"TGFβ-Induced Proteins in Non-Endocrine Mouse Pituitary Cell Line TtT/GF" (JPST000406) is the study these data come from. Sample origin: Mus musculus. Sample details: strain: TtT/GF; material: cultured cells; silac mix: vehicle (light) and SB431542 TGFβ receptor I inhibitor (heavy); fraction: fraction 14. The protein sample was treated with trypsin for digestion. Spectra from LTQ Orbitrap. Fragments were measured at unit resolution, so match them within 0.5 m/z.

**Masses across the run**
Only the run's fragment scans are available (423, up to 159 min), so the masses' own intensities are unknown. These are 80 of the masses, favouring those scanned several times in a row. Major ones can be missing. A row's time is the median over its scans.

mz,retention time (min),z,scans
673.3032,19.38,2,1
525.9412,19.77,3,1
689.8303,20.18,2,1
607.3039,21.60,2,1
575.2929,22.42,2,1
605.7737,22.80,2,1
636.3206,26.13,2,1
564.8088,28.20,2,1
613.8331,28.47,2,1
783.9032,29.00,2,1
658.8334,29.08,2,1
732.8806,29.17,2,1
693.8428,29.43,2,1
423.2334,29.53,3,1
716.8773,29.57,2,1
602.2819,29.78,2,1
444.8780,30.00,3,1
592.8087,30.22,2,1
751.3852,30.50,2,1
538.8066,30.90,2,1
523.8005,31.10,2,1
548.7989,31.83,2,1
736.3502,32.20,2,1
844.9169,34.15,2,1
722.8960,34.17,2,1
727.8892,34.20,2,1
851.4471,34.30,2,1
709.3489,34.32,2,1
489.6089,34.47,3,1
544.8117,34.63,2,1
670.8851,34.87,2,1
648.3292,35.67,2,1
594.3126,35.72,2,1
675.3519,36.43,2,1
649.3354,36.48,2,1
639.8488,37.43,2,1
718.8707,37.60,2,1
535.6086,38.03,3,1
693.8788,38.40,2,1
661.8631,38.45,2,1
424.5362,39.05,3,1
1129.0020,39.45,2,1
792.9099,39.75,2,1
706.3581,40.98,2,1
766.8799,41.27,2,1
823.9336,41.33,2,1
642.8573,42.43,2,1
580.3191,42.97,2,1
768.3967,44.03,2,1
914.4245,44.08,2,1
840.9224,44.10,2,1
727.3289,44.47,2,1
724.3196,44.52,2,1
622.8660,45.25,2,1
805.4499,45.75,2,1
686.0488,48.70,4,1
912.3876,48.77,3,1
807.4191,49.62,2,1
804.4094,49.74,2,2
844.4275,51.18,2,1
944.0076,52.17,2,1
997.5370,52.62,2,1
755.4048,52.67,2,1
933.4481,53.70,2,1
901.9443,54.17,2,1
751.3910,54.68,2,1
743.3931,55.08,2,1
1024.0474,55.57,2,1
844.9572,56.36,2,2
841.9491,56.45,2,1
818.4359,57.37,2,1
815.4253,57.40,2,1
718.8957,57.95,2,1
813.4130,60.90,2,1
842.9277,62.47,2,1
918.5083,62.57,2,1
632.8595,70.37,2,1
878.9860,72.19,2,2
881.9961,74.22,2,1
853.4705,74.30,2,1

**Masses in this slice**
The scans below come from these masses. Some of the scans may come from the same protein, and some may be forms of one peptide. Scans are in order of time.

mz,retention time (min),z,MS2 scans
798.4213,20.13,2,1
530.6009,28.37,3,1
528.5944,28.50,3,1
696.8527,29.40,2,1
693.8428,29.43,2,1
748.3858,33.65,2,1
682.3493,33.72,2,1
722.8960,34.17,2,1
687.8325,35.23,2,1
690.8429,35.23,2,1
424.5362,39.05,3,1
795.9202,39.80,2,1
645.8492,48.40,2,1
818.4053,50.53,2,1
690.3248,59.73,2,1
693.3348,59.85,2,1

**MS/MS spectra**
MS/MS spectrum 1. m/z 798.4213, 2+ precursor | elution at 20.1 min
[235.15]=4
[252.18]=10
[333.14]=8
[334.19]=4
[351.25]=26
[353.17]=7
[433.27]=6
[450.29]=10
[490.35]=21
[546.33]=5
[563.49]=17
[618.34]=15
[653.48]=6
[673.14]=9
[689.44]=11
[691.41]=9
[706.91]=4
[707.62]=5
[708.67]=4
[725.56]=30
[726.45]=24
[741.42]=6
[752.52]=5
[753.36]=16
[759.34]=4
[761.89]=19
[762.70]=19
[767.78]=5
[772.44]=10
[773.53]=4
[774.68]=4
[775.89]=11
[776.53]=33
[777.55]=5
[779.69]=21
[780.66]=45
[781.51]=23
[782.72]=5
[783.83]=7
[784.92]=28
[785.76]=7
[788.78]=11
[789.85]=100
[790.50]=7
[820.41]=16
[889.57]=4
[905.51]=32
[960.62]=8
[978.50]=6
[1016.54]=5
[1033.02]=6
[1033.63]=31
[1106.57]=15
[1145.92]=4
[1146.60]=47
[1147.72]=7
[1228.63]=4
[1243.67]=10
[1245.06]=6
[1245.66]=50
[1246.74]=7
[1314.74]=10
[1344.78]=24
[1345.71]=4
ID: NHVVLQESAQHATR(+6.02) (confident)
Protein: CWF19-like protein 1 (Cwf19l1, Q8CI33)
Peak labels:
[235.15]=4 <b2-NH3>
[252.18]=10 <b2>
[333.14]=8 <b3-H2O>
[334.19]=4 <?>
[351.25]=26 <b3>
[353.17]=7 <y3>
[433.27]=6 <b4-NH3>
[450.29]=10 <b4>
[490.35]=21 <y4>
[546.33]=5 <b5-NH3>
[563.49]=17 <b5>
[618.34]=15 <y5>
[653.48]=6 <?>
[673.14]=9 <y12(2+)>
[689.44]=11 <y6>
[691.41]=9 <b6>
[706.91]=4 <?>
[707.62]=5 <?>
[708.67]=4 <?>
[725.56]=30 <?>
[726.45]=24 <?>
[741.42]=6 <y13(2+)>
[752.52]=5 <?>
[753.36]=16 <?>
[759.34]=4 <y7-NH3>
[761.89]=19 <?>
[762.70]=19 <?>
[767.78]=5 <?>
[772.44]=10 <?>
[773.53]=4 <?>
[774.68]=4 <?>
[775.89]=11 <?>
[776.53]=33 <y7>
[777.55]=5 <y7 isotope>
[779.69]=21 <?>
[780.66]=45 <?>
[781.51]=23 <?>
[782.72]=5 <?>
[783.83]=7 <?>
[784.92]=28 <?>
[785.76]=7 <?>
[788.78]=11 <?>
[789.85]=100 <p-H2O(2+)>
[790.50]=7 <?>
[820.41]=16 <b7>
[889.57]=4 <b8-H2O>
[905.51]=32 <y8>
[960.62]=8 <b9-H2O>
[978.50]=6 <b9>
[1016.54]=5 <y9-NH3>
[1033.02]=6 <?>
[1033.63]=31 <y9>
[1106.57]=15 <b10>
[1145.92]=4 <?>
[1146.60]=47 <y10>
[1147.72]=7 <y10 isotope>
[1228.63]=4 <y11-NH3>
[1243.67]=10 <b11>
[1245.06]=6 <?>
[1245.66]=50 <y11>
[1246.74]=7 <y11 isotope>
[1314.74]=10 <b12>
[1344.78]=24 <y12>
[1345.71]=4 <y12 isotope>

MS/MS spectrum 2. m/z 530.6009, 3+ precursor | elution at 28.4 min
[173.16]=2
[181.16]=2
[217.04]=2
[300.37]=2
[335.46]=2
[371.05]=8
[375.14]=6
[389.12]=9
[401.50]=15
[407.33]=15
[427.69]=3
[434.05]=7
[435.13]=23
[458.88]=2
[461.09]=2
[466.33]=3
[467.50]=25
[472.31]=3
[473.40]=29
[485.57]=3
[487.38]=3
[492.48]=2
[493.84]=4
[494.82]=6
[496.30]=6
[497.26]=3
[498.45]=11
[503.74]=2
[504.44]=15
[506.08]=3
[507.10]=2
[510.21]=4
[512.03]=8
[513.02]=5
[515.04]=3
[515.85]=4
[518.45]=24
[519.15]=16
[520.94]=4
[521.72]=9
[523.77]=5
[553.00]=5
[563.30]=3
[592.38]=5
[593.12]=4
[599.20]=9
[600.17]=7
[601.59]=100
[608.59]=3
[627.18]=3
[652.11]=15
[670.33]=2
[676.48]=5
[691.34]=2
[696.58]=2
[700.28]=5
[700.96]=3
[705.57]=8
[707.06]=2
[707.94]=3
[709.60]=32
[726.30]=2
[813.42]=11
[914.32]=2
ID: GDDTPLHLAASHGHR(+6.02) (confident)
Protein: Scaffold protein ILK (Ilk, O55222)
Peak labels:
[173.16]=2 <?>
[181.16]=2 <y1>
[217.04]=2 <?>
[300.37]=2 <?>
[335.46]=2 <?>
[371.05]=8 <?>
[375.14]=6 <y3>
[389.12]=9 <b4>
[401.50]=15 <y11(3+)>
[407.33]=15 <?>
[427.69]=3 <y8(2+)>
[434.05]=7 <?>
[435.13]=23 <y12(3+)>
[458.88]=2 <?>
[461.09]=2 <?>
[466.33]=3 <?>
[467.50]=25 <y13-H2O(3+) or y13-NH3(3+)>
[472.31]=3 <?>
[473.40]=29 <y13(3+)>
[485.57]=3 <?>
[487.38]=3 <?>
[492.48]=2 <?>
[493.84]=4 <?>
[494.82]=6 <?>
[496.30]=6 <?>
[497.26]=3 <?>
[498.45]=11 <?>
[503.74]=2 <?>
[504.44]=15 <?>
[506.08]=3 <?>
[507.10]=2 <?>
[510.21]=4 <?>
[512.03]=8 <?>
[513.02]=5 <?>
[515.04]=3 <?>
[515.85]=4 <?>
[518.45]=24 <?>
[519.15]=16 <?>
[520.94]=4 <?>
[521.72]=9 <?>
[523.77]=5 <?>
[553.00]=5 <?>
[563.30]=3 <?>
[592.38]=5 <?>
[593.12]=4 <?>
[599.20]=9 <y5 or b6>
[600.17]=7 <?>
[601.59]=100 <y11(2+)>
[608.59]=3 <?>
[627.18]=3 <?>
[652.11]=15 <y12(2+)>
[670.33]=2 <y6>
[676.48]=5 <?>
[691.34]=2 <?>
[696.58]=2 <?>
[700.28]=5 <?>
[700.96]=3 <?>
[705.57]=8 <b14(2+)>
[707.06]=2 <?>
[707.94]=3 <?>
[709.60]=32 <y13(2+)>
[726.30]=2 <?>
[813.42]=11 <?>
[914.32]=2 <?>

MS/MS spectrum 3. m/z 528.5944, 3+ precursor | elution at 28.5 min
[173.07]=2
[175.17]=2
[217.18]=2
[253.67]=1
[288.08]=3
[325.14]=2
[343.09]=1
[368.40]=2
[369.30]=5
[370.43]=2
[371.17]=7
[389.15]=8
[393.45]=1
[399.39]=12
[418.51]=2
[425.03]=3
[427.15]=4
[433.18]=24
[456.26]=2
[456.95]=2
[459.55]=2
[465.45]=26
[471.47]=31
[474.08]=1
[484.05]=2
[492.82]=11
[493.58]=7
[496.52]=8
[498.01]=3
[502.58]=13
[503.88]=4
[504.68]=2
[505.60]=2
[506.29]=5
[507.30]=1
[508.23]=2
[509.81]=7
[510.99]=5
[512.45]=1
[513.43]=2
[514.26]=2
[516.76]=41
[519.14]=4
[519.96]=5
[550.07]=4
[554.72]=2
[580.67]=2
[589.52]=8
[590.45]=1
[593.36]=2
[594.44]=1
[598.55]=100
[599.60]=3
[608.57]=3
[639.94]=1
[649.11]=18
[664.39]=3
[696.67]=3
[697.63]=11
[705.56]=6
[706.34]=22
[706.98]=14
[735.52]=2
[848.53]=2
Relative to scan 2, the neutral mass is about 6.02 Da lighter. Recurring here: that scan's b4 and b14(2+). Shifted by that mass, divided by the ion's charge: that scan's y1 to 175.17, y3 to 369.30, y6 to 664.39, y11(2+) to 598.55, y11(3+) to 399.39.
ID: GDDTPLHLAASHGHR (confident)
Protein: Scaffold protein ILK (Ilk, O55222)
Peak labels:
[173.07]=2 <?>
[175.17]=2 <y1>
[217.18]=2 <?>
[253.67]=1 <?>
[288.08]=3 <b3>
[325.14]=2 <?>
[343.09]=1 <?>
[368.40]=2 <?>
[369.30]=5 <y3>
[370.43]=2 <?>
[371.17]=7 <b4-H2O>
[389.15]=8 <b4>
[393.45]=1 <?>
[399.39]=12 <y11(3+)>
[418.51]=2 <?>
[425.03]=3 <?>
[427.15]=4 <?>
[433.18]=24 <y12(3+)>
[456.26]=2 <?>
[456.95]=2 <?>
[459.55]=2 <?>
[465.45]=26 <y13-H2O(3+)>
[471.47]=31 <y13(3+)>
[474.08]=1 <?>
[484.05]=2 <?>
[492.82]=11 <?>
[493.58]=7 <?>
[496.52]=8 <?>
[498.01]=3 <?>
[502.58]=13 <?>
[503.88]=4 <?>
[504.68]=2 <?>
[505.60]=2 <?>
[506.29]=5 <y4>
[507.30]=1 <y4 isotope>
[508.23]=2 <?>
[509.81]=7 <?>
[510.99]=5 <?>
[512.45]=1 <?>
[513.43]=2 <?>
[514.26]=2 <?>
[516.76]=41 <?>
[519.14]=4 <?>
[519.96]=5 <?>
[550.07]=4 <y10(2+)>
[554.72]=2 <?>
[580.67]=2 <?>
[589.52]=8 <?>
[590.45]=1 <?>
[593.36]=2 <y5>
[594.44]=1 <?>
[598.55]=100 <y11(2+)>
[599.60]=3 <?>
[608.57]=3 <?>
[639.94]=1 <?>
[649.11]=18 <y12(2+)>
[664.39]=3 <y6>
[696.67]=3 <?>
[697.63]=11 <y13-H2O(2+)>
[705.56]=6 <b14(2+)>
[706.34]=22 <y13(2+)>
[706.98]=14 <?>
[735.52]=2 <y7>
[848.53]=2 <?>

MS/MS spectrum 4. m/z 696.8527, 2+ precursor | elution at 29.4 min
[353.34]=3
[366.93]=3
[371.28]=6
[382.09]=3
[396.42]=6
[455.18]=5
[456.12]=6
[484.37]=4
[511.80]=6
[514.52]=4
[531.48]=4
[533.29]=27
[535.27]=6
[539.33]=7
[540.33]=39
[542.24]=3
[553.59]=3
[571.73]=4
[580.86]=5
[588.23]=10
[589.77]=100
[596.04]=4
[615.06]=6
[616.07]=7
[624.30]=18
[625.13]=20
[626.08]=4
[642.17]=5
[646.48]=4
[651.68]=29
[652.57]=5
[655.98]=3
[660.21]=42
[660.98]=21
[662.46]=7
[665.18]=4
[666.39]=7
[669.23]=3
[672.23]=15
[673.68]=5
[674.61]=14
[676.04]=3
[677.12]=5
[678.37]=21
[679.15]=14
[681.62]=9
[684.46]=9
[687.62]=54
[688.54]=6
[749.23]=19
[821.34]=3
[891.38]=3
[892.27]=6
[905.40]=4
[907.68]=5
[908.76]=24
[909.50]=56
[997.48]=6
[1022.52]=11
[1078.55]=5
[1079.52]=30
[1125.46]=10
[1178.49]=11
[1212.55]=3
ID: TLVGIC(+57.02)SEHQSR(+6.02) (confident)
Protein: Protein unc-45 homolog A (Unc45a, Q99KD5)
Peak labels:
[353.34]=3 <b4-H2O>
[366.93]=3 <?>
[371.28]=6 <b4>
[382.09]=3 <?>
[396.42]=6 <y3>
[455.18]=5 <?>
[456.12]=6 <?>
[484.37]=4 <b5>
[511.80]=6 <y8(2+)>
[514.52]=4 <?>
[531.48]=4 <?>
[533.29]=27 <y4>
[535.27]=6 <?>
[539.33]=7 <?>
[540.33]=39 <y9(2+)>
[542.24]=3 <?>
[553.59]=3 <?>
[571.73]=4 <?>
[580.86]=5 <?>
[588.23]=10 <?>
[589.77]=100 <y10(2+)>
[596.04]=4 <?>
[615.06]=6 <?>
[616.07]=7 <?>
[624.30]=18 <?>
[625.13]=20 <?>
[626.08]=4 <?>
[642.17]=5 <?>
[646.48]=4 <y11(2+)>
[651.68]=29 <?>
[652.57]=5 <?>
[655.98]=3 <?>
[660.21]=42 <?>
[660.98]=21 <?>
[662.46]=7 <y5>
[665.18]=4 <?>
[666.39]=7 <?>
[669.23]=3 <?>
[672.23]=15 <?>
[673.68]=5 <?>
[674.61]=14 <?>
[676.04]=3 <?>
[677.12]=5 <?>
[678.37]=21 <?>
[679.15]=14 <?>
[681.62]=9 <?>
[684.46]=9 <?>
[687.62]=54 <p-H2O(2+)>
[688.54]=6 <?>
[749.23]=19 <y6>
[821.34]=3 <?>
[891.38]=3 <y7-H2O>
[892.27]=6 <y7-NH3>
[905.40]=4 <?>
[907.68]=5 <?>
[908.76]=24 <?>
[909.50]=56 <y7>
[997.48]=6 <b9>
[1022.52]=11 <y8>
[1078.55]=5 <?>
[1079.52]=30 <y9>
[1125.46]=10 <b10>
[1178.49]=11 <y10>
[1212.55]=3 <b11>

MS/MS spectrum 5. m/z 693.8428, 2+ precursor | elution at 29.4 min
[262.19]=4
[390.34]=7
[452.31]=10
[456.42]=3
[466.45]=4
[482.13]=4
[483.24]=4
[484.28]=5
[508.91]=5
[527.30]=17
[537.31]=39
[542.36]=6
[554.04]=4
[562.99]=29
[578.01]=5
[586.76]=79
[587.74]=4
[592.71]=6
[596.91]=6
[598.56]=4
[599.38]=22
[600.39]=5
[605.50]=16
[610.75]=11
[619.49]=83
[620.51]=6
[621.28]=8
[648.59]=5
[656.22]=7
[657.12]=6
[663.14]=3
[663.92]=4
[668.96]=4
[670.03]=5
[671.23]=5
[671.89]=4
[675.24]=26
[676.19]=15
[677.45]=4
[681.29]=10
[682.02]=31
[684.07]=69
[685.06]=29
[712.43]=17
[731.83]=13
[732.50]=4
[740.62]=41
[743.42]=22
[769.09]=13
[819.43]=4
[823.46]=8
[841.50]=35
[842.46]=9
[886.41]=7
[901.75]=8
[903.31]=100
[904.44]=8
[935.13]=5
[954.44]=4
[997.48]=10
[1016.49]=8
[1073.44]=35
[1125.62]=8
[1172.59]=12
Compared with scan 4, the neutral mass is about 6.02 Da lighter. Recurring here: that scan's b5, b9 and b10. Moved by the same mass: that scan's y3 to 390.34, y4 to 527.30, y5 to 656.22, y6 to 743.42, y7 to 903.31.
ID: TLVGIC(+57.02)SEHQSR (confident)
Protein: Protein unc-45 homolog A (Unc45a, Q99KD5)
Peak labels:
[262.19]=4 <y2>
[390.34]=7 <y3>
[452.31]=10 <y7(2+)>
[456.42]=3 <a5>
[466.45]=4 <b5-H2O>
[482.13]=4 <?>
[483.24]=4 <?>
[484.28]=5 <b5>
[508.91]=5 <y8(2+)>
[527.30]=17 <y4>
[537.31]=39 <y9(2+)>
[542.36]=6 <?>
[554.04]=4 <?>
[562.99]=29 <?>
[578.01]=5 <?>
[586.76]=79 <y10(2+)>
[587.74]=4 <?>
[592.71]=6 <?>
[596.91]=6 <?>
[598.56]=4 <?>
[599.38]=22 <?>
[600.39]=5 <?>
[605.50]=16 <?>
[610.75]=11 <?>
[619.49]=83 <?>
[620.51]=6 <?>
[621.28]=8 <?>
[648.59]=5 <?>
[656.22]=7 <y5>
[657.12]=6 <?>
[663.14]=3 <?>
[663.92]=4 <?>
[668.96]=4 <?>
[670.03]=5 <?>
[671.23]=5 <?>
[671.89]=4 <?>
[675.24]=26 <?>
[676.19]=15 <?>
[677.45]=4 <?>
[681.29]=10 <?>
[682.02]=31 <?>
[684.07]=69 <?>
[685.06]=29 <?>
[712.43]=17 <?>
[731.83]=13 <?>
[732.50]=4 <?>
[740.62]=41 <?>
[743.42]=22 <y6>
[769.09]=13 <?>
[819.43]=4 <?>
[823.46]=8 <?>
[841.50]=35 <?>
[842.46]=9 <?>
[886.41]=7 <y7-NH3>
[901.75]=8 <?>
[903.31]=100 <y7>
[904.44]=8 <y7 isotope>
[935.13]=5 <?>
[954.44]=4 <?>
[997.48]=10 <b9>
[1016.49]=8 <y8>
[1073.44]=35 <y9>
[1125.62]=8 <b10>
[1172.59]=12 <y10>

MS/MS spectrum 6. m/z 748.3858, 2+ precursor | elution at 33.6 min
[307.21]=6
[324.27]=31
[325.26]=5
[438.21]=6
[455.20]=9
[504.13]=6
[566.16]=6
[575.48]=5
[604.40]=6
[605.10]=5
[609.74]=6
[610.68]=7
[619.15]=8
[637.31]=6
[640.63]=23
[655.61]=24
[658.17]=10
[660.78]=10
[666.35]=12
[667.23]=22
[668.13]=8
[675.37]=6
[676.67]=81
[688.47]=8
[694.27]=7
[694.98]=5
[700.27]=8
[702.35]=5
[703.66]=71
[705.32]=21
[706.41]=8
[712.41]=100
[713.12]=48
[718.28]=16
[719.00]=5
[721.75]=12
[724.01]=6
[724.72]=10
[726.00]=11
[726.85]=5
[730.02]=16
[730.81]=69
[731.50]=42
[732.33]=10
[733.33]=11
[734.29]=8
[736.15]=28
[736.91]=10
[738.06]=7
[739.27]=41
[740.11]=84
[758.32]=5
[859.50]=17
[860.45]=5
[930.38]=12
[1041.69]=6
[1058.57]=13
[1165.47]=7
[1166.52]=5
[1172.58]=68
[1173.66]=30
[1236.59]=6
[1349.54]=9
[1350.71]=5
ID: WHNQATGEQIAIK (confident)
Protein: Inhibitor of nuclear factor kappa-B kinase subunit beta (Ikbkb, O88351)
Peak labels:
[307.21]=6 <?>
[324.27]=31 <b2>
[325.26]=5 <?>
[438.21]=6 <b3>
[455.20]=9 <?>
[504.13]=6 <?>
[566.16]=6 <b4>
[575.48]=5 <?>
[604.40]=6 <?>
[605.10]=5 <?>
[609.74]=6 <?>
[610.68]=7 <?>
[619.15]=8 <?>
[637.31]=6 <b5>
[640.63]=23 <?>
[655.61]=24 <y12(2+)>
[658.17]=10 <?>
[660.78]=10 <?>
[666.35]=12 <?>
[667.23]=22 <?>
[668.13]=8 <?>
[675.37]=6 <?>
[676.67]=81 <?>
[688.47]=8 <?>
[694.27]=7 <?>
[694.98]=5 <?>
[700.27]=8 <?>
[702.35]=5 <?>
[703.66]=71 <?>
[705.32]=21 <?>
[706.41]=8 <?>
[712.41]=100 <?>
[713.12]=48 <?>
[718.28]=16 <?>
[719.00]=5 <?>
[721.75]=12 <?>
[724.01]=6 <?>
[724.72]=10 <?>
[726.00]=11 <?>
[726.85]=5 <?>
[730.02]=16 <?>
[730.81]=69 <?>
[731.50]=42 <?>
[732.33]=10 <?>
[733.33]=11 <?>
[734.29]=8 <?>
[736.15]=28 <?>
[736.91]=10 <?>
[738.06]=7 <?>
[739.27]=41 <p-H2O(2+)>
[740.11]=84 <?>
[758.32]=5 <y7>
[859.50]=17 <y8>
[860.45]=5 <y8 isotope>
[930.38]=12 <y9>
[1041.69]=6 <?>
[1058.57]=13 <y10>
[1165.47]=7 <b10>
[1166.52]=5 <b10 isotope>
[1172.58]=68 <y11>
[1173.66]=30 <y11 isotope>
[1236.59]=6 <b11>
[1349.54]=9 <b12>
[1350.71]=5 <b12 isotope>

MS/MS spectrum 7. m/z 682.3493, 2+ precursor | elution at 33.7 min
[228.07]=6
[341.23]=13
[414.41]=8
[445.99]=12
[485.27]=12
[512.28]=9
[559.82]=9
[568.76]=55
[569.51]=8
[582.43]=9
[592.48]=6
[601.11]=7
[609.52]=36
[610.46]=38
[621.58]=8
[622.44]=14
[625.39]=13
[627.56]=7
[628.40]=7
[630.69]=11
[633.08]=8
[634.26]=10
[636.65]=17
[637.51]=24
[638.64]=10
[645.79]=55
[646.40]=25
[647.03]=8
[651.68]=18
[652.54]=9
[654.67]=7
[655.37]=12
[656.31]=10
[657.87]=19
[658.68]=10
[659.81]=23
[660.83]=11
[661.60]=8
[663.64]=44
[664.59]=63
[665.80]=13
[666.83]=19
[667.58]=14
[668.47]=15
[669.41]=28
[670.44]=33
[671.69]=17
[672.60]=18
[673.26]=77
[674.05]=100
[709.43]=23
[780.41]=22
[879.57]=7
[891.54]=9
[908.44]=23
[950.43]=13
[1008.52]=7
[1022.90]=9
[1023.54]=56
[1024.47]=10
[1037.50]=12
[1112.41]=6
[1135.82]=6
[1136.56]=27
ID: NLLDQASHASSSK(+6.02) (confident)
Protein: Transient receptor potential cation channel subfamily M member 4 (Trpm4, Q7TN37)
Peak labels:
[228.07]=6 <b2>
[341.23]=13 <b3>
[414.41]=8 <?>
[445.99]=12 <?>
[485.27]=12 <y5>
[512.28]=9 <y10(2+)>
[559.82]=9 <?>
[568.76]=55 <y11(2+)>
[569.51]=8 <?>
[582.43]=9 <?>
[592.48]=6 <?>
[601.11]=7 <?>
[609.52]=36 <?>
[610.46]=38 <?>
[621.58]=8 <?>
[622.44]=14 <y6>
[625.39]=13 <y12(2+)>
[627.56]=7 <?>
[628.40]=7 <?>
[630.69]=11 <?>
[633.08]=8 <?>
[634.26]=10 <?>
[636.65]=17 <?>
[637.51]=24 <?>
[638.64]=10 <?>
[645.79]=55 <?>
[646.40]=25 <?>
[647.03]=8 <?>
[651.68]=18 <?>
[652.54]=9 <?>
[654.67]=7 <?>
[655.37]=12 <b6>
[656.31]=10 <?>
[657.87]=19 <?>
[658.68]=10 <?>
[659.81]=23 <?>
[660.83]=11 <?>
[661.60]=8 <?>
[663.64]=44 <?>
[664.59]=63 <?>
[665.80]=13 <?>
[666.83]=19 <?>
[667.58]=14 <?>
[668.47]=15 <?>
[669.41]=28 <?>
[670.44]=33 <?>
[671.69]=17 <?>
[672.60]=18 <?>
[673.26]=77 <p-H2O(2+)>
[674.05]=100 <?>
[709.43]=23 <y7>
[780.41]=22 <y8>
[879.57]=7 <b8>
[891.54]=9 <?>
[908.44]=23 <y9>
[950.43]=13 <b9>
[1008.52]=7 <?>
[1022.90]=9 <?>
[1023.54]=56 <y10>
[1024.47]=10 <y10 isotope>
[1037.50]=12 <b10>
[1112.41]=6 <?>
[1135.82]=6 <?>
[1136.56]=27 <y11>

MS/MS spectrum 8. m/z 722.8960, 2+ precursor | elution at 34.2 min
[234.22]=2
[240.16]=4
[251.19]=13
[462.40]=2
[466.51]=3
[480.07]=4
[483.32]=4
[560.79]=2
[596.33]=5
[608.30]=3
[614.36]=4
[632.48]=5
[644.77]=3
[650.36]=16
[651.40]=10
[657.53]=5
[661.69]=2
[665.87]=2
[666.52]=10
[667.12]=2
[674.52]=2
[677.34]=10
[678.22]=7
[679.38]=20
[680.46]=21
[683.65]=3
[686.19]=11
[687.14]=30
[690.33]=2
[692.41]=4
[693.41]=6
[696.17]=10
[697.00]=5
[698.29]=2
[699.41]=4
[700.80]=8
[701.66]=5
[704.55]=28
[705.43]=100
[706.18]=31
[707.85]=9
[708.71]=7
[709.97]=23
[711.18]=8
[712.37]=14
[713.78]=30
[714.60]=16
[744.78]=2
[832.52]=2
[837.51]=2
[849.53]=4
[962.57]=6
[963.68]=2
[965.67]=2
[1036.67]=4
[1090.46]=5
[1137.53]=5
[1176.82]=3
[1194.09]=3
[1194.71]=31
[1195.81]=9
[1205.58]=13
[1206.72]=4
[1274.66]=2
ID: LHGTAQQLLQDSK(+6.02) (confident)
Protein: Serine/threonine-protein kinase N2 (Pkn2, Q8BWW9)
Peak labels:
[234.22]=2 <?>
[240.16]=4 <y2>
[251.19]=13 <b2>
[462.40]=2 <b5-H2O>
[466.51]=3 <?>
[480.07]=4 <?>
[483.32]=4 <y4>
[560.79]=2 <?>
[596.33]=5 <y5>
[608.30]=3 <b6>
[614.36]=4 <?>
[632.48]=5 <?>
[644.77]=3 <?>
[650.36]=16 <?>
[651.40]=10 <?>
[657.53]=5 <?>
[661.69]=2 <?>
[665.87]=2 <?>
[666.52]=10 <y12(2+)>
[667.12]=2 <?>
[674.52]=2 <?>
[677.34]=10 <?>
[678.22]=7 <?>
[679.38]=20 <?>
[680.46]=21 <?>
[683.65]=3 <?>
[686.19]=11 <?>
[687.14]=30 <?>
[690.33]=2 <?>
[692.41]=4 <y6-NH3>
[693.41]=6 <?>
[696.17]=10 <?>
[697.00]=5 <?>
[698.29]=2 <?>
[699.41]=4 <?>
[700.80]=8 <?>
[701.66]=5 <?>
[704.55]=28 <?>
[705.43]=100 <?>
[706.18]=31 <?>
[707.85]=9 <?>
[708.71]=7 <?>
[709.97]=23 <?>
[711.18]=8 <?>
[712.37]=14 <?>
[713.78]=30 <p-H2O(2+)>
[714.60]=16 <?>
[744.78]=2 <?>
[832.52]=2 <b8-NH3>
[837.51]=2 <y7>
[849.53]=4 <b8>
[962.57]=6 <b9>
[963.68]=2 <b9 isotope>
[965.67]=2 <y8>
[1036.67]=4 <y9>
[1090.46]=5 <b10>
[1137.53]=5 <y10>
[1176.82]=3 <?>
[1194.09]=3 <?>
[1194.71]=31 <y11>
[1195.81]=9 <y11 isotope>
[1205.58]=13 <b11>
[1206.72]=4 <b11 isotope>
[1274.66]=2 <b12-H2O>

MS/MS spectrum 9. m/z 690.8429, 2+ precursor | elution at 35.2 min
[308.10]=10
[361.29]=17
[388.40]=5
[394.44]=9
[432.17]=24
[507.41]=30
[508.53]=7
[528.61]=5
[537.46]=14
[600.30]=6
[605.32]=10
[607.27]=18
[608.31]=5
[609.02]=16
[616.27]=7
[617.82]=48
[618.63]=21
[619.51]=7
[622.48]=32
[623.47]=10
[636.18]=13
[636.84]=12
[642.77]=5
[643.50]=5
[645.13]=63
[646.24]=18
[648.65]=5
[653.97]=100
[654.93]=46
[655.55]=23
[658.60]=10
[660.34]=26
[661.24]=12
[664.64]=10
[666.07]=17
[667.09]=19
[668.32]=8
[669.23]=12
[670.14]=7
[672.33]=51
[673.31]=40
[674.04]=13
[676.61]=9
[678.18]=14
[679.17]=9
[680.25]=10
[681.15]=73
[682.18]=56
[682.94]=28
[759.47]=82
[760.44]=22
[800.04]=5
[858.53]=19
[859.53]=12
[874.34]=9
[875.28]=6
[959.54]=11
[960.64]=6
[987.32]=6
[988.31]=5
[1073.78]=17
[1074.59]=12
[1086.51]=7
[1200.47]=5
ID: FC(+57.02)NTVHDIVNR(+6.02) (confident)
Protein: Cleavage and polyadenylation specificity factor subunit 3 (Cpsf3, Q9QXK7)
Peak labels:
[308.10]=10 <b2>
[361.29]=17 <?>
[388.40]=5 <?>
[394.44]=9 <y3>
[432.17]=24 <?>
[507.41]=30 <y4>
[508.53]=7 <y4 isotope>
[528.61]=5 <?>
[537.46]=14 <y9(2+)>
[600.30]=6 <?>
[605.32]=10 <b5-NH3 or y5-NH3>
[607.27]=18 <?>
[608.31]=5 <?>
[609.02]=16 <?>
[616.27]=7 <?>
[617.82]=48 <?>
[618.63]=21 <?>
[619.51]=7 <?>
[622.48]=32 <y5>
[623.47]=10 <y5 isotope>
[636.18]=13 <?>
[636.84]=12 <?>
[642.77]=5 <?>
[643.50]=5 <?>
[645.13]=63 <?>
[646.24]=18 <?>
[648.65]=5 <?>
[653.97]=100 <?>
[654.93]=46 <?>
[655.55]=23 <?>
[658.60]=10 <?>
[660.34]=26 <?>
[661.24]=12 <?>
[664.64]=10 <?>
[666.07]=17 <?>
[667.09]=19 <?>
[668.32]=8 <?>
[669.23]=12 <?>
[670.14]=7 <?>
[672.33]=51 <?>
[673.31]=40 <?>
[674.04]=13 <?>
[676.61]=9 <?>
[678.18]=14 <?>
[679.17]=9 <?>
[680.25]=10 <?>
[681.15]=73 <?>
[682.18]=56 <?>
[682.94]=28 <?>
[759.47]=82 <y6 or b6>
[760.44]=22 <?>
[800.04]=5 <?>
[858.53]=19 <y7>
[859.53]=12 <y7 isotope>
[874.34]=9 <b7>
[875.28]=6 <b7 isotope>
[959.54]=11 <y8>
[960.64]=6 <y8 isotope>
[987.32]=6 <?>
[988.31]=5 <?>
[1073.78]=17 <y9>
[1074.59]=12 <y9 isotope>
[1086.51]=7 <b9>
[1200.47]=5 <b10>

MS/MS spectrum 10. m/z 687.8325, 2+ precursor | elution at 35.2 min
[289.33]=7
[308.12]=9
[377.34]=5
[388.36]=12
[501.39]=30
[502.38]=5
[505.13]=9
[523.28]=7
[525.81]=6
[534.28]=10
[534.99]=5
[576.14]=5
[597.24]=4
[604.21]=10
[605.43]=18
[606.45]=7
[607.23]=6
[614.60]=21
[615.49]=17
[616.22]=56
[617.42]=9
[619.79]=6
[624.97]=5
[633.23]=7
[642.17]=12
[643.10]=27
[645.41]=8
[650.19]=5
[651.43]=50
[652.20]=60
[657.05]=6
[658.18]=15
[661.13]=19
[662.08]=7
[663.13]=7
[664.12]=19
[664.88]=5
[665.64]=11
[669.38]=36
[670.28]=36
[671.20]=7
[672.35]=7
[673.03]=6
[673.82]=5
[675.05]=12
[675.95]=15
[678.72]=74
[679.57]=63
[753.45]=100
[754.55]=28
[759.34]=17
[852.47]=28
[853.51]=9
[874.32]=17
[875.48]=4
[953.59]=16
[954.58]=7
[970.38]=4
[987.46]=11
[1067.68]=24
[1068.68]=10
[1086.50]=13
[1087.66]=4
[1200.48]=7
Relative to scan 9, the neutral mass is about 6.02 Da lighter. Shared peaks include scan 9's b2, b7, b9 and b10. Moved by the same mass: that scan's y3 to 388.36, y4 to 501.39, y5 to 616.22, y7 to 852.47, y8 to 953.59.
ID: FC(+57.02)NTVHDIVNR (confident)
Protein: Cleavage and polyadenylation specificity factor subunit 3 (Cpsf3, Q9QXK7)
Peak labels:
[289.33]=7 <y2>
[308.12]=9 <b2>
[377.34]=5 <y6(2+)>
[388.36]=12 <y3>
[501.39]=30 <y4>
[502.38]=5 <y4 isotope>
[505.13]=9 <b4-H2O>
[523.28]=7 <b4>
[525.81]=6 <?>
[534.28]=10 <y9(2+)>
[534.99]=5 <?>
[576.14]=5 <?>
[597.24]=4 <?>
[604.21]=10 <b5-H2O>
[605.43]=18 <?>
[606.45]=7 <?>
[607.23]=6 <?>
[614.60]=21 <y10(2+)>
[615.49]=17 <?>
[616.22]=56 <y5>
[617.42]=9 <?>
[619.79]=6 <?>
[624.97]=5 <?>
[633.23]=7 <?>
[642.17]=12 <?>
[643.10]=27 <?>
[645.41]=8 <?>
[650.19]=5 <?>
[651.43]=50 <?>
[652.20]=60 <?>
[657.05]=6 <?>
[658.18]=15 <?>
[661.13]=19 <?>
[662.08]=7 <?>
[663.13]=7 <?>
[664.12]=19 <?>
[664.88]=5 <?>
[665.64]=11 <?>
[669.38]=36 <?>
[670.28]=36 <?>
[671.20]=7 <?>
[672.35]=7 <?>
[673.03]=6 <?>
[673.82]=5 <?>
[675.05]=12 <?>
[675.95]=15 <?>
[678.72]=74 <p-H2O(2+)>
[679.57]=63 <?>
[753.45]=100 <y6>
[754.55]=28 <y6 isotope>
[759.34]=17 <b6>
[852.47]=28 <y7>
[853.51]=9 <y7 isotope>
[874.32]=17 <b7>
[875.48]=4 <b7 isotope>
[953.59]=16 <y8>
[954.58]=7 <y8 isotope>
[970.38]=4 <b8-NH3>
[987.46]=11 <b8>
[1067.68]=24 <y9>
[1068.68]=10 <y9 isotope>
[1086.50]=13 <b9>
[1087.66]=4 <b9 isotope>
[1200.48]=7 <b10>

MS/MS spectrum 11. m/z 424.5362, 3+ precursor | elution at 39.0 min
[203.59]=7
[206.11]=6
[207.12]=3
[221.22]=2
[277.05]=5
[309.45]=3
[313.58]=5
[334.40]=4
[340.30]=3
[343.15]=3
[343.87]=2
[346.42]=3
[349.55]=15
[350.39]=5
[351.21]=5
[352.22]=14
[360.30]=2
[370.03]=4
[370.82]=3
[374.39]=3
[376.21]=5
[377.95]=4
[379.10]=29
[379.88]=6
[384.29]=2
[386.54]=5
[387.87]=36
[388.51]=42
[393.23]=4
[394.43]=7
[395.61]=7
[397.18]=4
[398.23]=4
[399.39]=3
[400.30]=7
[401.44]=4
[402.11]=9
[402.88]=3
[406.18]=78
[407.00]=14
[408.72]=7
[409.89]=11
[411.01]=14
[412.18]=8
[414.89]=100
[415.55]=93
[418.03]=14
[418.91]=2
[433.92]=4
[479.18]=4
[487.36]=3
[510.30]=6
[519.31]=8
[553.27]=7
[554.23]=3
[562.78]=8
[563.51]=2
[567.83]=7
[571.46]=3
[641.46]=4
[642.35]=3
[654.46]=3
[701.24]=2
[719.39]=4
ID: FSDHMTFPQR(+6.02) (confident)
Protein: UDP-glucuronosyltransferase 1A6 (Ugt1a6, Q64435)
Peak labels:
[203.59]=7 <?>
[206.11]=6 <?>
[207.12]=3 <?>
[221.22]=2 <?>
[277.05]=5 <?>
[309.45]=3 <?>
[313.58]=5 <?>
[334.40]=4 <?>
[340.30]=3 <?>
[343.15]=3 <?>
[343.87]=2 <?>
[346.42]=3 <?>
[349.55]=15 <?>
[350.39]=5 <?>
[351.21]=5 <?>
[352.22]=14 <?>
[360.30]=2 <?>
[370.03]=4 <?>
[370.82]=3 <?>
[374.39]=3 <?>
[376.21]=5 <?>
[377.95]=4 <?>
[379.10]=29 <?>
[379.88]=6 <?>
[384.29]=2 <?>
[386.54]=5 <?>
[387.87]=36 <?>
[388.51]=42 <?>
[393.23]=4 <?>
[394.43]=7 <?>
[395.61]=7 <?>
[397.18]=4 <?>
[398.23]=4 <?>
[399.39]=3 <?>
[400.30]=7 <?>
[401.44]=4 <?>
[402.11]=9 <?>
[402.88]=3 <?>
[406.18]=78 <y3>
[407.00]=14 <y3 isotope>
[408.72]=7 <?>
[409.89]=11 <?>
[411.01]=14 <?>
[412.18]=8 <?>
[414.89]=100 <?>
[415.55]=93 <?>
[418.03]=14 <?>
[418.91]=2 <?>
[433.92]=4 <?>
[479.18]=4 <?>
[487.36]=3 <?>
[510.30]=6 <?>
[519.31]=8 <?>
[553.27]=7 <y4>
[554.23]=3 <?>
[562.78]=8 <?>
[563.51]=2 <?>
[567.83]=7 <?>
[571.46]=3 <?>
[641.46]=4 <?>
[642.35]=3 <?>
[654.46]=3 <y5>
[701.24]=2 <?>
[719.39]=4 <b6>

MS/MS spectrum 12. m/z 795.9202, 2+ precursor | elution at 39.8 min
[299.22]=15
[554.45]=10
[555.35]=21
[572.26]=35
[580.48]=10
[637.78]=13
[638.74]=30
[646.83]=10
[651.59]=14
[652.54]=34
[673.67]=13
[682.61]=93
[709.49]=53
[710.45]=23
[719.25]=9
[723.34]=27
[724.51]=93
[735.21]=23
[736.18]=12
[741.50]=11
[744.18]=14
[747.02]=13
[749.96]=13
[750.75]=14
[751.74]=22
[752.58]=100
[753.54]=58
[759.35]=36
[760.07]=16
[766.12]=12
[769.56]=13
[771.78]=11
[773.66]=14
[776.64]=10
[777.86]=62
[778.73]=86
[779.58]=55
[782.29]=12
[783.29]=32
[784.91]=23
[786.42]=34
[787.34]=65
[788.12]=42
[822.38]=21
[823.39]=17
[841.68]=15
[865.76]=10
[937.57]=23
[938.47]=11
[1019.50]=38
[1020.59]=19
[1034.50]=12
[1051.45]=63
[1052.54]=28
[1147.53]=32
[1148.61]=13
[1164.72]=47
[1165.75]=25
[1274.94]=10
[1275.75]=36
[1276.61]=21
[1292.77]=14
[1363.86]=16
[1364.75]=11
ID: NLAQLNDIHQQYK(+6.02) (confident)
Protein: Coiled-coil domain-containing protein 134 (Ccdc134, Q8C7V8)
Peak labels:
[299.22]=15 <b3>
[554.45]=10 <y4-H2O>
[555.35]=21 <y4-NH3>
[572.26]=35 <y4>
[580.48]=10 <?>
[637.78]=13 <?>
[638.74]=30 <?>
[646.83]=10 <y10(2+)>
[651.59]=14 <?>
[652.54]=34 <?>
[673.67]=13 <?>
[682.61]=93 <y11(2+)>
[709.49]=53 <y5>
[710.45]=23 <y5 isotope>
[719.25]=9 <?>
[723.34]=27 <?>
[724.51]=93 <?>
[735.21]=23 <?>
[736.18]=12 <?>
[741.50]=11 <?>
[744.18]=14 <?>
[747.02]=13 <?>
[749.96]=13 <?>
[750.75]=14 <?>
[751.74]=22 <?>
[752.58]=100 <?>
[753.54]=58 <?>
[759.35]=36 <?>
[760.07]=16 <?>
[766.12]=12 <?>
[769.56]=13 <b7>
[771.78]=11 <?>
[773.66]=14 <?>
[776.64]=10 <?>
[777.86]=62 <?>
[778.73]=86 <?>
[779.58]=55 <?>
[782.29]=12 <?>
[783.29]=32 <?>
[784.91]=23 <?>
[786.42]=34 <?>
[787.34]=65 <p-H2O(2+)>
[788.12]=42 <?>
[822.38]=21 <y6>
[823.39]=17 <?>
[841.68]=15 <?>
[865.76]=10 <?>
[937.57]=23 <y7>
[938.47]=11 <y7 isotope>
[1019.50]=38 <b9>
[1020.59]=19 <b9 isotope>
[1034.50]=12 <y8-NH3>
[1051.45]=63 <y8>
[1052.54]=28 <y8 isotope>
[1147.53]=32 <b10>
[1148.61]=13 <b10 isotope>
[1164.72]=47 <y9>
[1165.75]=25 <y9 isotope>
[1274.94]=10 <?>
[1275.75]=36 <b11>
[1276.61]=21 <b11 isotope>
[1292.77]=14 <y10>
[1363.86]=16 <y11>
[1364.75]=11 <y11 isotope>

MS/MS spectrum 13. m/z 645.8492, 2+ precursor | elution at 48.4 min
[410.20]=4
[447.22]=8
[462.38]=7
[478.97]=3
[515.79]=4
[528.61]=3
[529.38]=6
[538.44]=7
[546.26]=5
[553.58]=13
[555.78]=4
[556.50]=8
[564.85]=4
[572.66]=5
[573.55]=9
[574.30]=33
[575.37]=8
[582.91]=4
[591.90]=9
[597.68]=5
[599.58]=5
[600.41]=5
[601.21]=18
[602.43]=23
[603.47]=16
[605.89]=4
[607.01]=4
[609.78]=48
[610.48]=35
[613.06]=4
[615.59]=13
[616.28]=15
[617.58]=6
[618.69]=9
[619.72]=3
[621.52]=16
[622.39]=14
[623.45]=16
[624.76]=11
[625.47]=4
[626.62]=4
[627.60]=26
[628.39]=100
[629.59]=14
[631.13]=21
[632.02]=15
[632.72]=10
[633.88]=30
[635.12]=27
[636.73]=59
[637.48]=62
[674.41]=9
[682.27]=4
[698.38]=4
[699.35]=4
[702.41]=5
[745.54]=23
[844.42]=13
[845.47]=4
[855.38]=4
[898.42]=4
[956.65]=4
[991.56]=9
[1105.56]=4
ID: NANFVAVLDHGK(+6.02) (confident)
Protein: ATP-binding cassette sub-family B member 10, mitochondrial (Abcb10, Q9JI39)
Peak labels:
[410.20]=4 <?>
[447.22]=8 <b4>
[462.38]=7 <y4>
[478.97]=3 <?>
[515.79]=4 <?>
[528.61]=3 <?>
[529.38]=6 <b5-NH3>
[538.44]=7 <?>
[546.26]=5 <b5>
[553.58]=13 <y10(2+)>
[555.78]=4 <?>
[556.50]=8 <?>
[564.85]=4 <?>
[572.66]=5 <?>
[573.55]=9 <?>
[574.30]=33 <?>
[575.37]=8 <?>
[582.91]=4 <?>
[591.90]=9 <?>
[597.68]=5 <?>
[599.58]=5 <?>
[600.41]=5 <b6-NH3>
[601.21]=18 <?>
[602.43]=23 <?>
[603.47]=16 <?>
[605.89]=4 <?>
[607.01]=4 <?>
[609.78]=48 <?>
[610.48]=35 <?>
[613.06]=4 <?>
[615.59]=13 <?>
[616.28]=15 <?>
[617.58]=6 <?>
[618.69]=9 <?>
[619.72]=3 <?>
[621.52]=16 <?>
[622.39]=14 <?>
[623.45]=16 <?>
[624.76]=11 <?>
[625.47]=4 <?>
[626.62]=4 <?>
[627.60]=26 <?>
[628.39]=100 <?>
[629.59]=14 <?>
[631.13]=21 <?>
[632.02]=15 <?>
[632.72]=10 <?>
[633.88]=30 <?>
[635.12]=27 <?>
[636.73]=59 <p-H2O(2+)>
[637.48]=62 <?>
[674.41]=9 <y6>
[682.27]=4 <?>
[698.38]=4 <b7-H2O>
[699.35]=4 <b7-NH3>
[702.41]=5 <?>
[745.54]=23 <y7>
[844.42]=13 <y8>
[845.47]=4 <y8 isotope>
[855.38]=4 <?>
[898.42]=4 <?>
[956.65]=4 <?>
[991.56]=9 <y9>
[1105.56]=4 <y10>

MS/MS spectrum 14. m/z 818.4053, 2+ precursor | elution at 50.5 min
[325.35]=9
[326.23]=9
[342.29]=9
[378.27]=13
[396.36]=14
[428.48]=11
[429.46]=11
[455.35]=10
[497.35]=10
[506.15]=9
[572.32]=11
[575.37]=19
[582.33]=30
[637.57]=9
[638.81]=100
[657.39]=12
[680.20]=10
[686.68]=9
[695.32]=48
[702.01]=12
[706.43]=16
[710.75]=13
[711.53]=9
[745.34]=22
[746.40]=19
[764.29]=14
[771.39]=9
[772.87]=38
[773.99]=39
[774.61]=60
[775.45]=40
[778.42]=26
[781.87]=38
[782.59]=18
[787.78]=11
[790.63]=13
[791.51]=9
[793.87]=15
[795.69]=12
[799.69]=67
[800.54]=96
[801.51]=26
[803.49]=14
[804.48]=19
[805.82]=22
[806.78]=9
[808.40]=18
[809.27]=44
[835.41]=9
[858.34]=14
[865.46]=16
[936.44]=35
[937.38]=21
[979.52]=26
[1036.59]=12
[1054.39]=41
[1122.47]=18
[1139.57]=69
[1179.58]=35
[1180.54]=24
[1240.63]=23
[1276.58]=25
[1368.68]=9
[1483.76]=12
ID: FVIHC(+57.02)NSPVWGADK(+6.02) (confident)
Protein: Core histone macro-H2A.1 (Macroh2a1, Q9QZQ8)
Peak labels:
[325.35]=9 <?>
[326.23]=9 <?>
[342.29]=9 <b3-H2O>
[378.27]=13 <y4-H2O>
[396.36]=14 <y4>
[428.48]=11 <?>
[429.46]=11 <?>
[455.35]=10 <?>
[497.35]=10 <b4>
[506.15]=9 <?>
[572.32]=11 <?>
[575.37]=19 <?>
[582.33]=30 <y5>
[637.57]=9 <?>
[638.81]=100 <y11(2+)>
[657.39]=12 <b5>
[680.20]=10 <?>
[686.68]=9 <?>
[695.32]=48 <y12(2+)>
[702.01]=12 <?>
[706.43]=16 <?>
[710.75]=13 <?>
[711.53]=9 <?>
[745.34]=22 <?>
[746.40]=19 <?>
[764.29]=14 <?>
[771.39]=9 <b6>
[772.87]=38 <?>
[773.99]=39 <?>
[774.61]=60 <?>
[775.45]=40 <?>
[778.42]=26 <y7>
[781.87]=38 <?>
[782.59]=18 <?>
[787.78]=11 <?>
[790.63]=13 <?>
[791.51]=9 <?>
[793.87]=15 <?>
[795.69]=12 <?>
[799.69]=67 <?>
[800.54]=96 <?>
[801.51]=26 <?>
[803.49]=14 <?>
[804.48]=19 <?>
[805.82]=22 <?>
[806.78]=9 <?>
[808.40]=18 <?>
[809.27]=44 <p-H2O(2+)>
[835.41]=9 <?>
[858.34]=14 <b7>
[865.46]=16 <y8>
[936.44]=35 <?>
[937.38]=21 <?>
[979.52]=26 <y9>
[1036.59]=12 <b9-H2O>
[1054.39]=41 <b9>
[1122.47]=18 <y10-NH3>
[1139.57]=69 <y10>
[1179.58]=35 <?>
[1180.54]=24 <?>
[1240.63]=23 <b10>
[1276.58]=25 <y11>
[1368.68]=9 <b12>
[1483.76]=12 <b13>

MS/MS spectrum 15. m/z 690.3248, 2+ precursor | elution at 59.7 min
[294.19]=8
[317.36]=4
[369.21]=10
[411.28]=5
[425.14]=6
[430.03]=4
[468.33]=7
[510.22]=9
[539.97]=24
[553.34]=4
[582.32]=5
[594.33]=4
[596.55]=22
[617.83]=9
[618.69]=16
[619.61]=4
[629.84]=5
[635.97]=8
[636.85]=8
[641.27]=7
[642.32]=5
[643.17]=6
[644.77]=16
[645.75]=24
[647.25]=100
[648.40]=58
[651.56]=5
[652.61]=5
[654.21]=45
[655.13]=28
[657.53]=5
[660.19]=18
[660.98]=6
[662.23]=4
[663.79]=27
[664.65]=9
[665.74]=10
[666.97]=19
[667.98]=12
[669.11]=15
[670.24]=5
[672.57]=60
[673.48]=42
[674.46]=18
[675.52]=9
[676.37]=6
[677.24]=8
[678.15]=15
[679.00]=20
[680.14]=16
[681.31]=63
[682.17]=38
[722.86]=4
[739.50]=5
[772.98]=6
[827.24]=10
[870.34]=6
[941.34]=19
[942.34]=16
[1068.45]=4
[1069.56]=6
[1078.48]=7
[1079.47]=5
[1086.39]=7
ID: STLHNWMSEFK (confident)
Protein: SWI/SNF-related matrix-associated actin-dependent regulator of chromatin subfamily A member 5 (Smarca5, Q91ZW3)
Peak labels:
[294.19]=8 <y2>
[317.36]=4 <?>
[369.21]=10 <?>
[411.28]=5 <a4>
[425.14]=6 <?>
[430.03]=4 <?>
[468.33]=7 <?>
[510.22]=9 <y4>
[539.97]=24 <y8(2+)>
[553.34]=4 <b5>
[582.32]=5 <?>
[594.33]=4 <?>
[596.55]=22 <y9(2+)>
[617.83]=9 <?>
[618.69]=16 <?>
[619.61]=4 <?>
[629.84]=5 <?>
[635.97]=8 <?>
[636.85]=8 <?>
[641.27]=7 <y5>
[642.32]=5 <?>
[643.17]=6 <?>
[644.77]=16 <?>
[645.75]=24 <?>
[647.25]=100 <y10(2+)>
[648.40]=58 <?>
[651.56]=5 <?>
[652.61]=5 <?>
[654.21]=45 <?>
[655.13]=28 <?>
[657.53]=5 <?>
[660.19]=18 <?>
[660.98]=6 <?>
[662.23]=4 <?>
[663.79]=27 <?>
[664.65]=9 <?>
[665.74]=10 <?>
[666.97]=19 <?>
[667.98]=12 <?>
[669.11]=15 <?>
[670.24]=5 <?>
[672.57]=60 <?>
[673.48]=42 <?>
[674.46]=18 <?>
[675.52]=9 <?>
[676.37]=6 <?>
[677.24]=8 <?>
[678.15]=15 <?>
[679.00]=20 <?>
[680.14]=16 <?>
[681.31]=63 <p-H2O(2+)>
[682.17]=38 <?>
[722.86]=4 <?>
[739.50]=5 <b6>
[772.98]=6 <?>
[827.24]=10 <y6>
[870.34]=6 <b7>
[941.34]=19 <y7>
[942.34]=16 <?>
[1068.45]=4 <b9-H2O>
[1069.56]=6 <b9-NH3>
[1078.48]=7 <y8>
[1079.47]=5 <y8 isotope>
[1086.39]=7 <b9>

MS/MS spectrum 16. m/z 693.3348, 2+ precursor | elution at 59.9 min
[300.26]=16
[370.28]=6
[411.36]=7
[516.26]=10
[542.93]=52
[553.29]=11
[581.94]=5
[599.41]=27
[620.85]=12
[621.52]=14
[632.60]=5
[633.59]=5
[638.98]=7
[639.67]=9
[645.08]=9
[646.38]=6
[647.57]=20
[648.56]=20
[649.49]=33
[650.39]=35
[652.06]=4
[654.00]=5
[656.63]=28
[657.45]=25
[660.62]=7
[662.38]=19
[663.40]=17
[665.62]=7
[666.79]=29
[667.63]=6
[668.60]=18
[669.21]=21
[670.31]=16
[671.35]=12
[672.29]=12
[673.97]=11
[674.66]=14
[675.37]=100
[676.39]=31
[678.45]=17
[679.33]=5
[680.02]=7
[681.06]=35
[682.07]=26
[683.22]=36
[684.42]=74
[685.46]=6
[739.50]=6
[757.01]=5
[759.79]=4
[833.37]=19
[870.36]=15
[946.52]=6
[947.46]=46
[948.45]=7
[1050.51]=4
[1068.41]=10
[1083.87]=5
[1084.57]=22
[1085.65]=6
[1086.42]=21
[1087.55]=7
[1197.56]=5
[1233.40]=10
Relative to scan 15, this peptide measures about 6.02 Da heavier. The peaks in common include that scan's b5, b6, b7 and b9. Moved by the same mass: that scan's y2 to 300.26, y4 to 516.26, y5 to 647.57, y6 to 833.37, y7 to 947.46.
ID: STLHNWMSEFK(+6.02) (confident)
Protein: SWI/SNF-related matrix-associated actin-dependent regulator of chromatin subfamily A member 5 (Smarca5, Q91ZW3)
Peak labels:
[300.26]=16 <y2>
[370.28]=6 <?>
[411.36]=7 <?>
[516.26]=10 <y4>
[542.93]=52 <y8(2+)>
[553.29]=11 <b5>
[581.94]=5 <?>
[599.41]=27 <y9(2+)>
[620.85]=12 <?>
[621.52]=14 <?>
[632.60]=5 <?>
[633.59]=5 <?>
[638.98]=7 <?>
[639.67]=9 <?>
[645.08]=9 <?>
[646.38]=6 <?>
[647.57]=20 <y5>
[648.56]=20 <?>
[649.49]=33 <?>
[650.39]=35 <?>
[652.06]=4 <?>
[654.00]=5 <?>
[656.63]=28 <?>
[657.45]=25 <?>
[660.62]=7 <?>
[662.38]=19 <?>
[663.40]=17 <?>
[665.62]=7 <?>
[666.79]=29 <?>
[667.63]=6 <?>
[668.60]=18 <?>
[669.21]=21 <?>
[670.31]=16 <?>
[671.35]=12 <?>
[672.29]=12 <?>
[673.97]=11 <?>
[674.66]=14 <?>
[675.37]=100 <?>
[676.39]=31 <?>
[678.45]=17 <?>
[679.33]=5 <?>
[680.02]=7 <?>
[681.06]=35 <?>
[682.07]=26 <?>
[683.22]=36 <?>
[684.42]=74 <p-H2O(2+)>
[685.46]=6 <?>
[739.50]=6 <b6>
[757.01]=5 <?>
[759.79]=4 <?>
[833.37]=19 <y6>
[870.36]=15 <b7>
[946.52]=6 <?>
[947.46]=46 <y7>
[948.45]=7 <y7 isotope>
[1050.51]=4 <?>
[1068.41]=10 <b9-H2O>
[1083.87]=5 <?>
[1084.57]=22 <y8>
[1085.65]=6 <y8 isotope>
[1086.42]=21 <b9>
[1087.55]=7 <b9 isotope>
[1197.56]=5 <y9>
[1233.40]=10 <b10>

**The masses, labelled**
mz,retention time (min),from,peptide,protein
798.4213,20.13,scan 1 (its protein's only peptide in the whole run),NHVVLQESAQHATR(+6.02),Cwf19l1 (rests on one peptide)
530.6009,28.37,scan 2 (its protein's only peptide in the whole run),GDDTPLHLAASHGHR(+6.02),Ilk (rests on one peptide)
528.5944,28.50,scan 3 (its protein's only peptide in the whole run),GDDTPLHLAASHGHR,Ilk (rests on one peptide)
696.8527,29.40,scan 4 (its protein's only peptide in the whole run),TLVGIC(+57.02)SEHQSR(+6.02),Unc45a (rests on one peptide)
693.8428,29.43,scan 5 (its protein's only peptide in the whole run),TLVGIC(+57.02)SEHQSR,Unc45a (rests on one peptide)
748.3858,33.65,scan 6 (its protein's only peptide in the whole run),WHNQATGEQIAIK,Ikbkb (rests on one peptide)
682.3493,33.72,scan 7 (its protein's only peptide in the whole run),NLLDQASHASSSK(+6.02),Trpm4 (rests on one peptide)
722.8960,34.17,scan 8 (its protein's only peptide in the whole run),LHGTAQQLLQDSK(+6.02),Pkn2 (rests on one peptide)
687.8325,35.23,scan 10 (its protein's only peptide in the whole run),FC(+57.02)NTVHDIVNR,Cpsf3 (rests on one peptide)
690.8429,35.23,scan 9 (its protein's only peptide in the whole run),FC(+57.02)NTVHDIVNR(+6.02),Cpsf3 (rests on one peptide)
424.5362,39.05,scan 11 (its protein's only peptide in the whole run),FSDHMTFPQR(+6.02),Ugt1a6 (rests on one peptide)
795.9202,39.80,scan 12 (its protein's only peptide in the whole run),NLAQLNDIHQQYK(+6.02),Ccdc134 (rests on one peptide)
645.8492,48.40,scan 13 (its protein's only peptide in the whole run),NANFVAVLDHGK(+6.02),Abcb10 (rests on one peptide)
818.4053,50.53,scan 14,FVIHC(+57.02)NSPVWGADK(+6.02),Macroh2a1
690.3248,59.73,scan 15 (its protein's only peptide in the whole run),STLHNWMSEFK,Smarca5 (rests on one peptide)
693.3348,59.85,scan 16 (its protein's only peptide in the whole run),STLHNWMSEFK(+6.02),Smarca5 (rests on one peptide)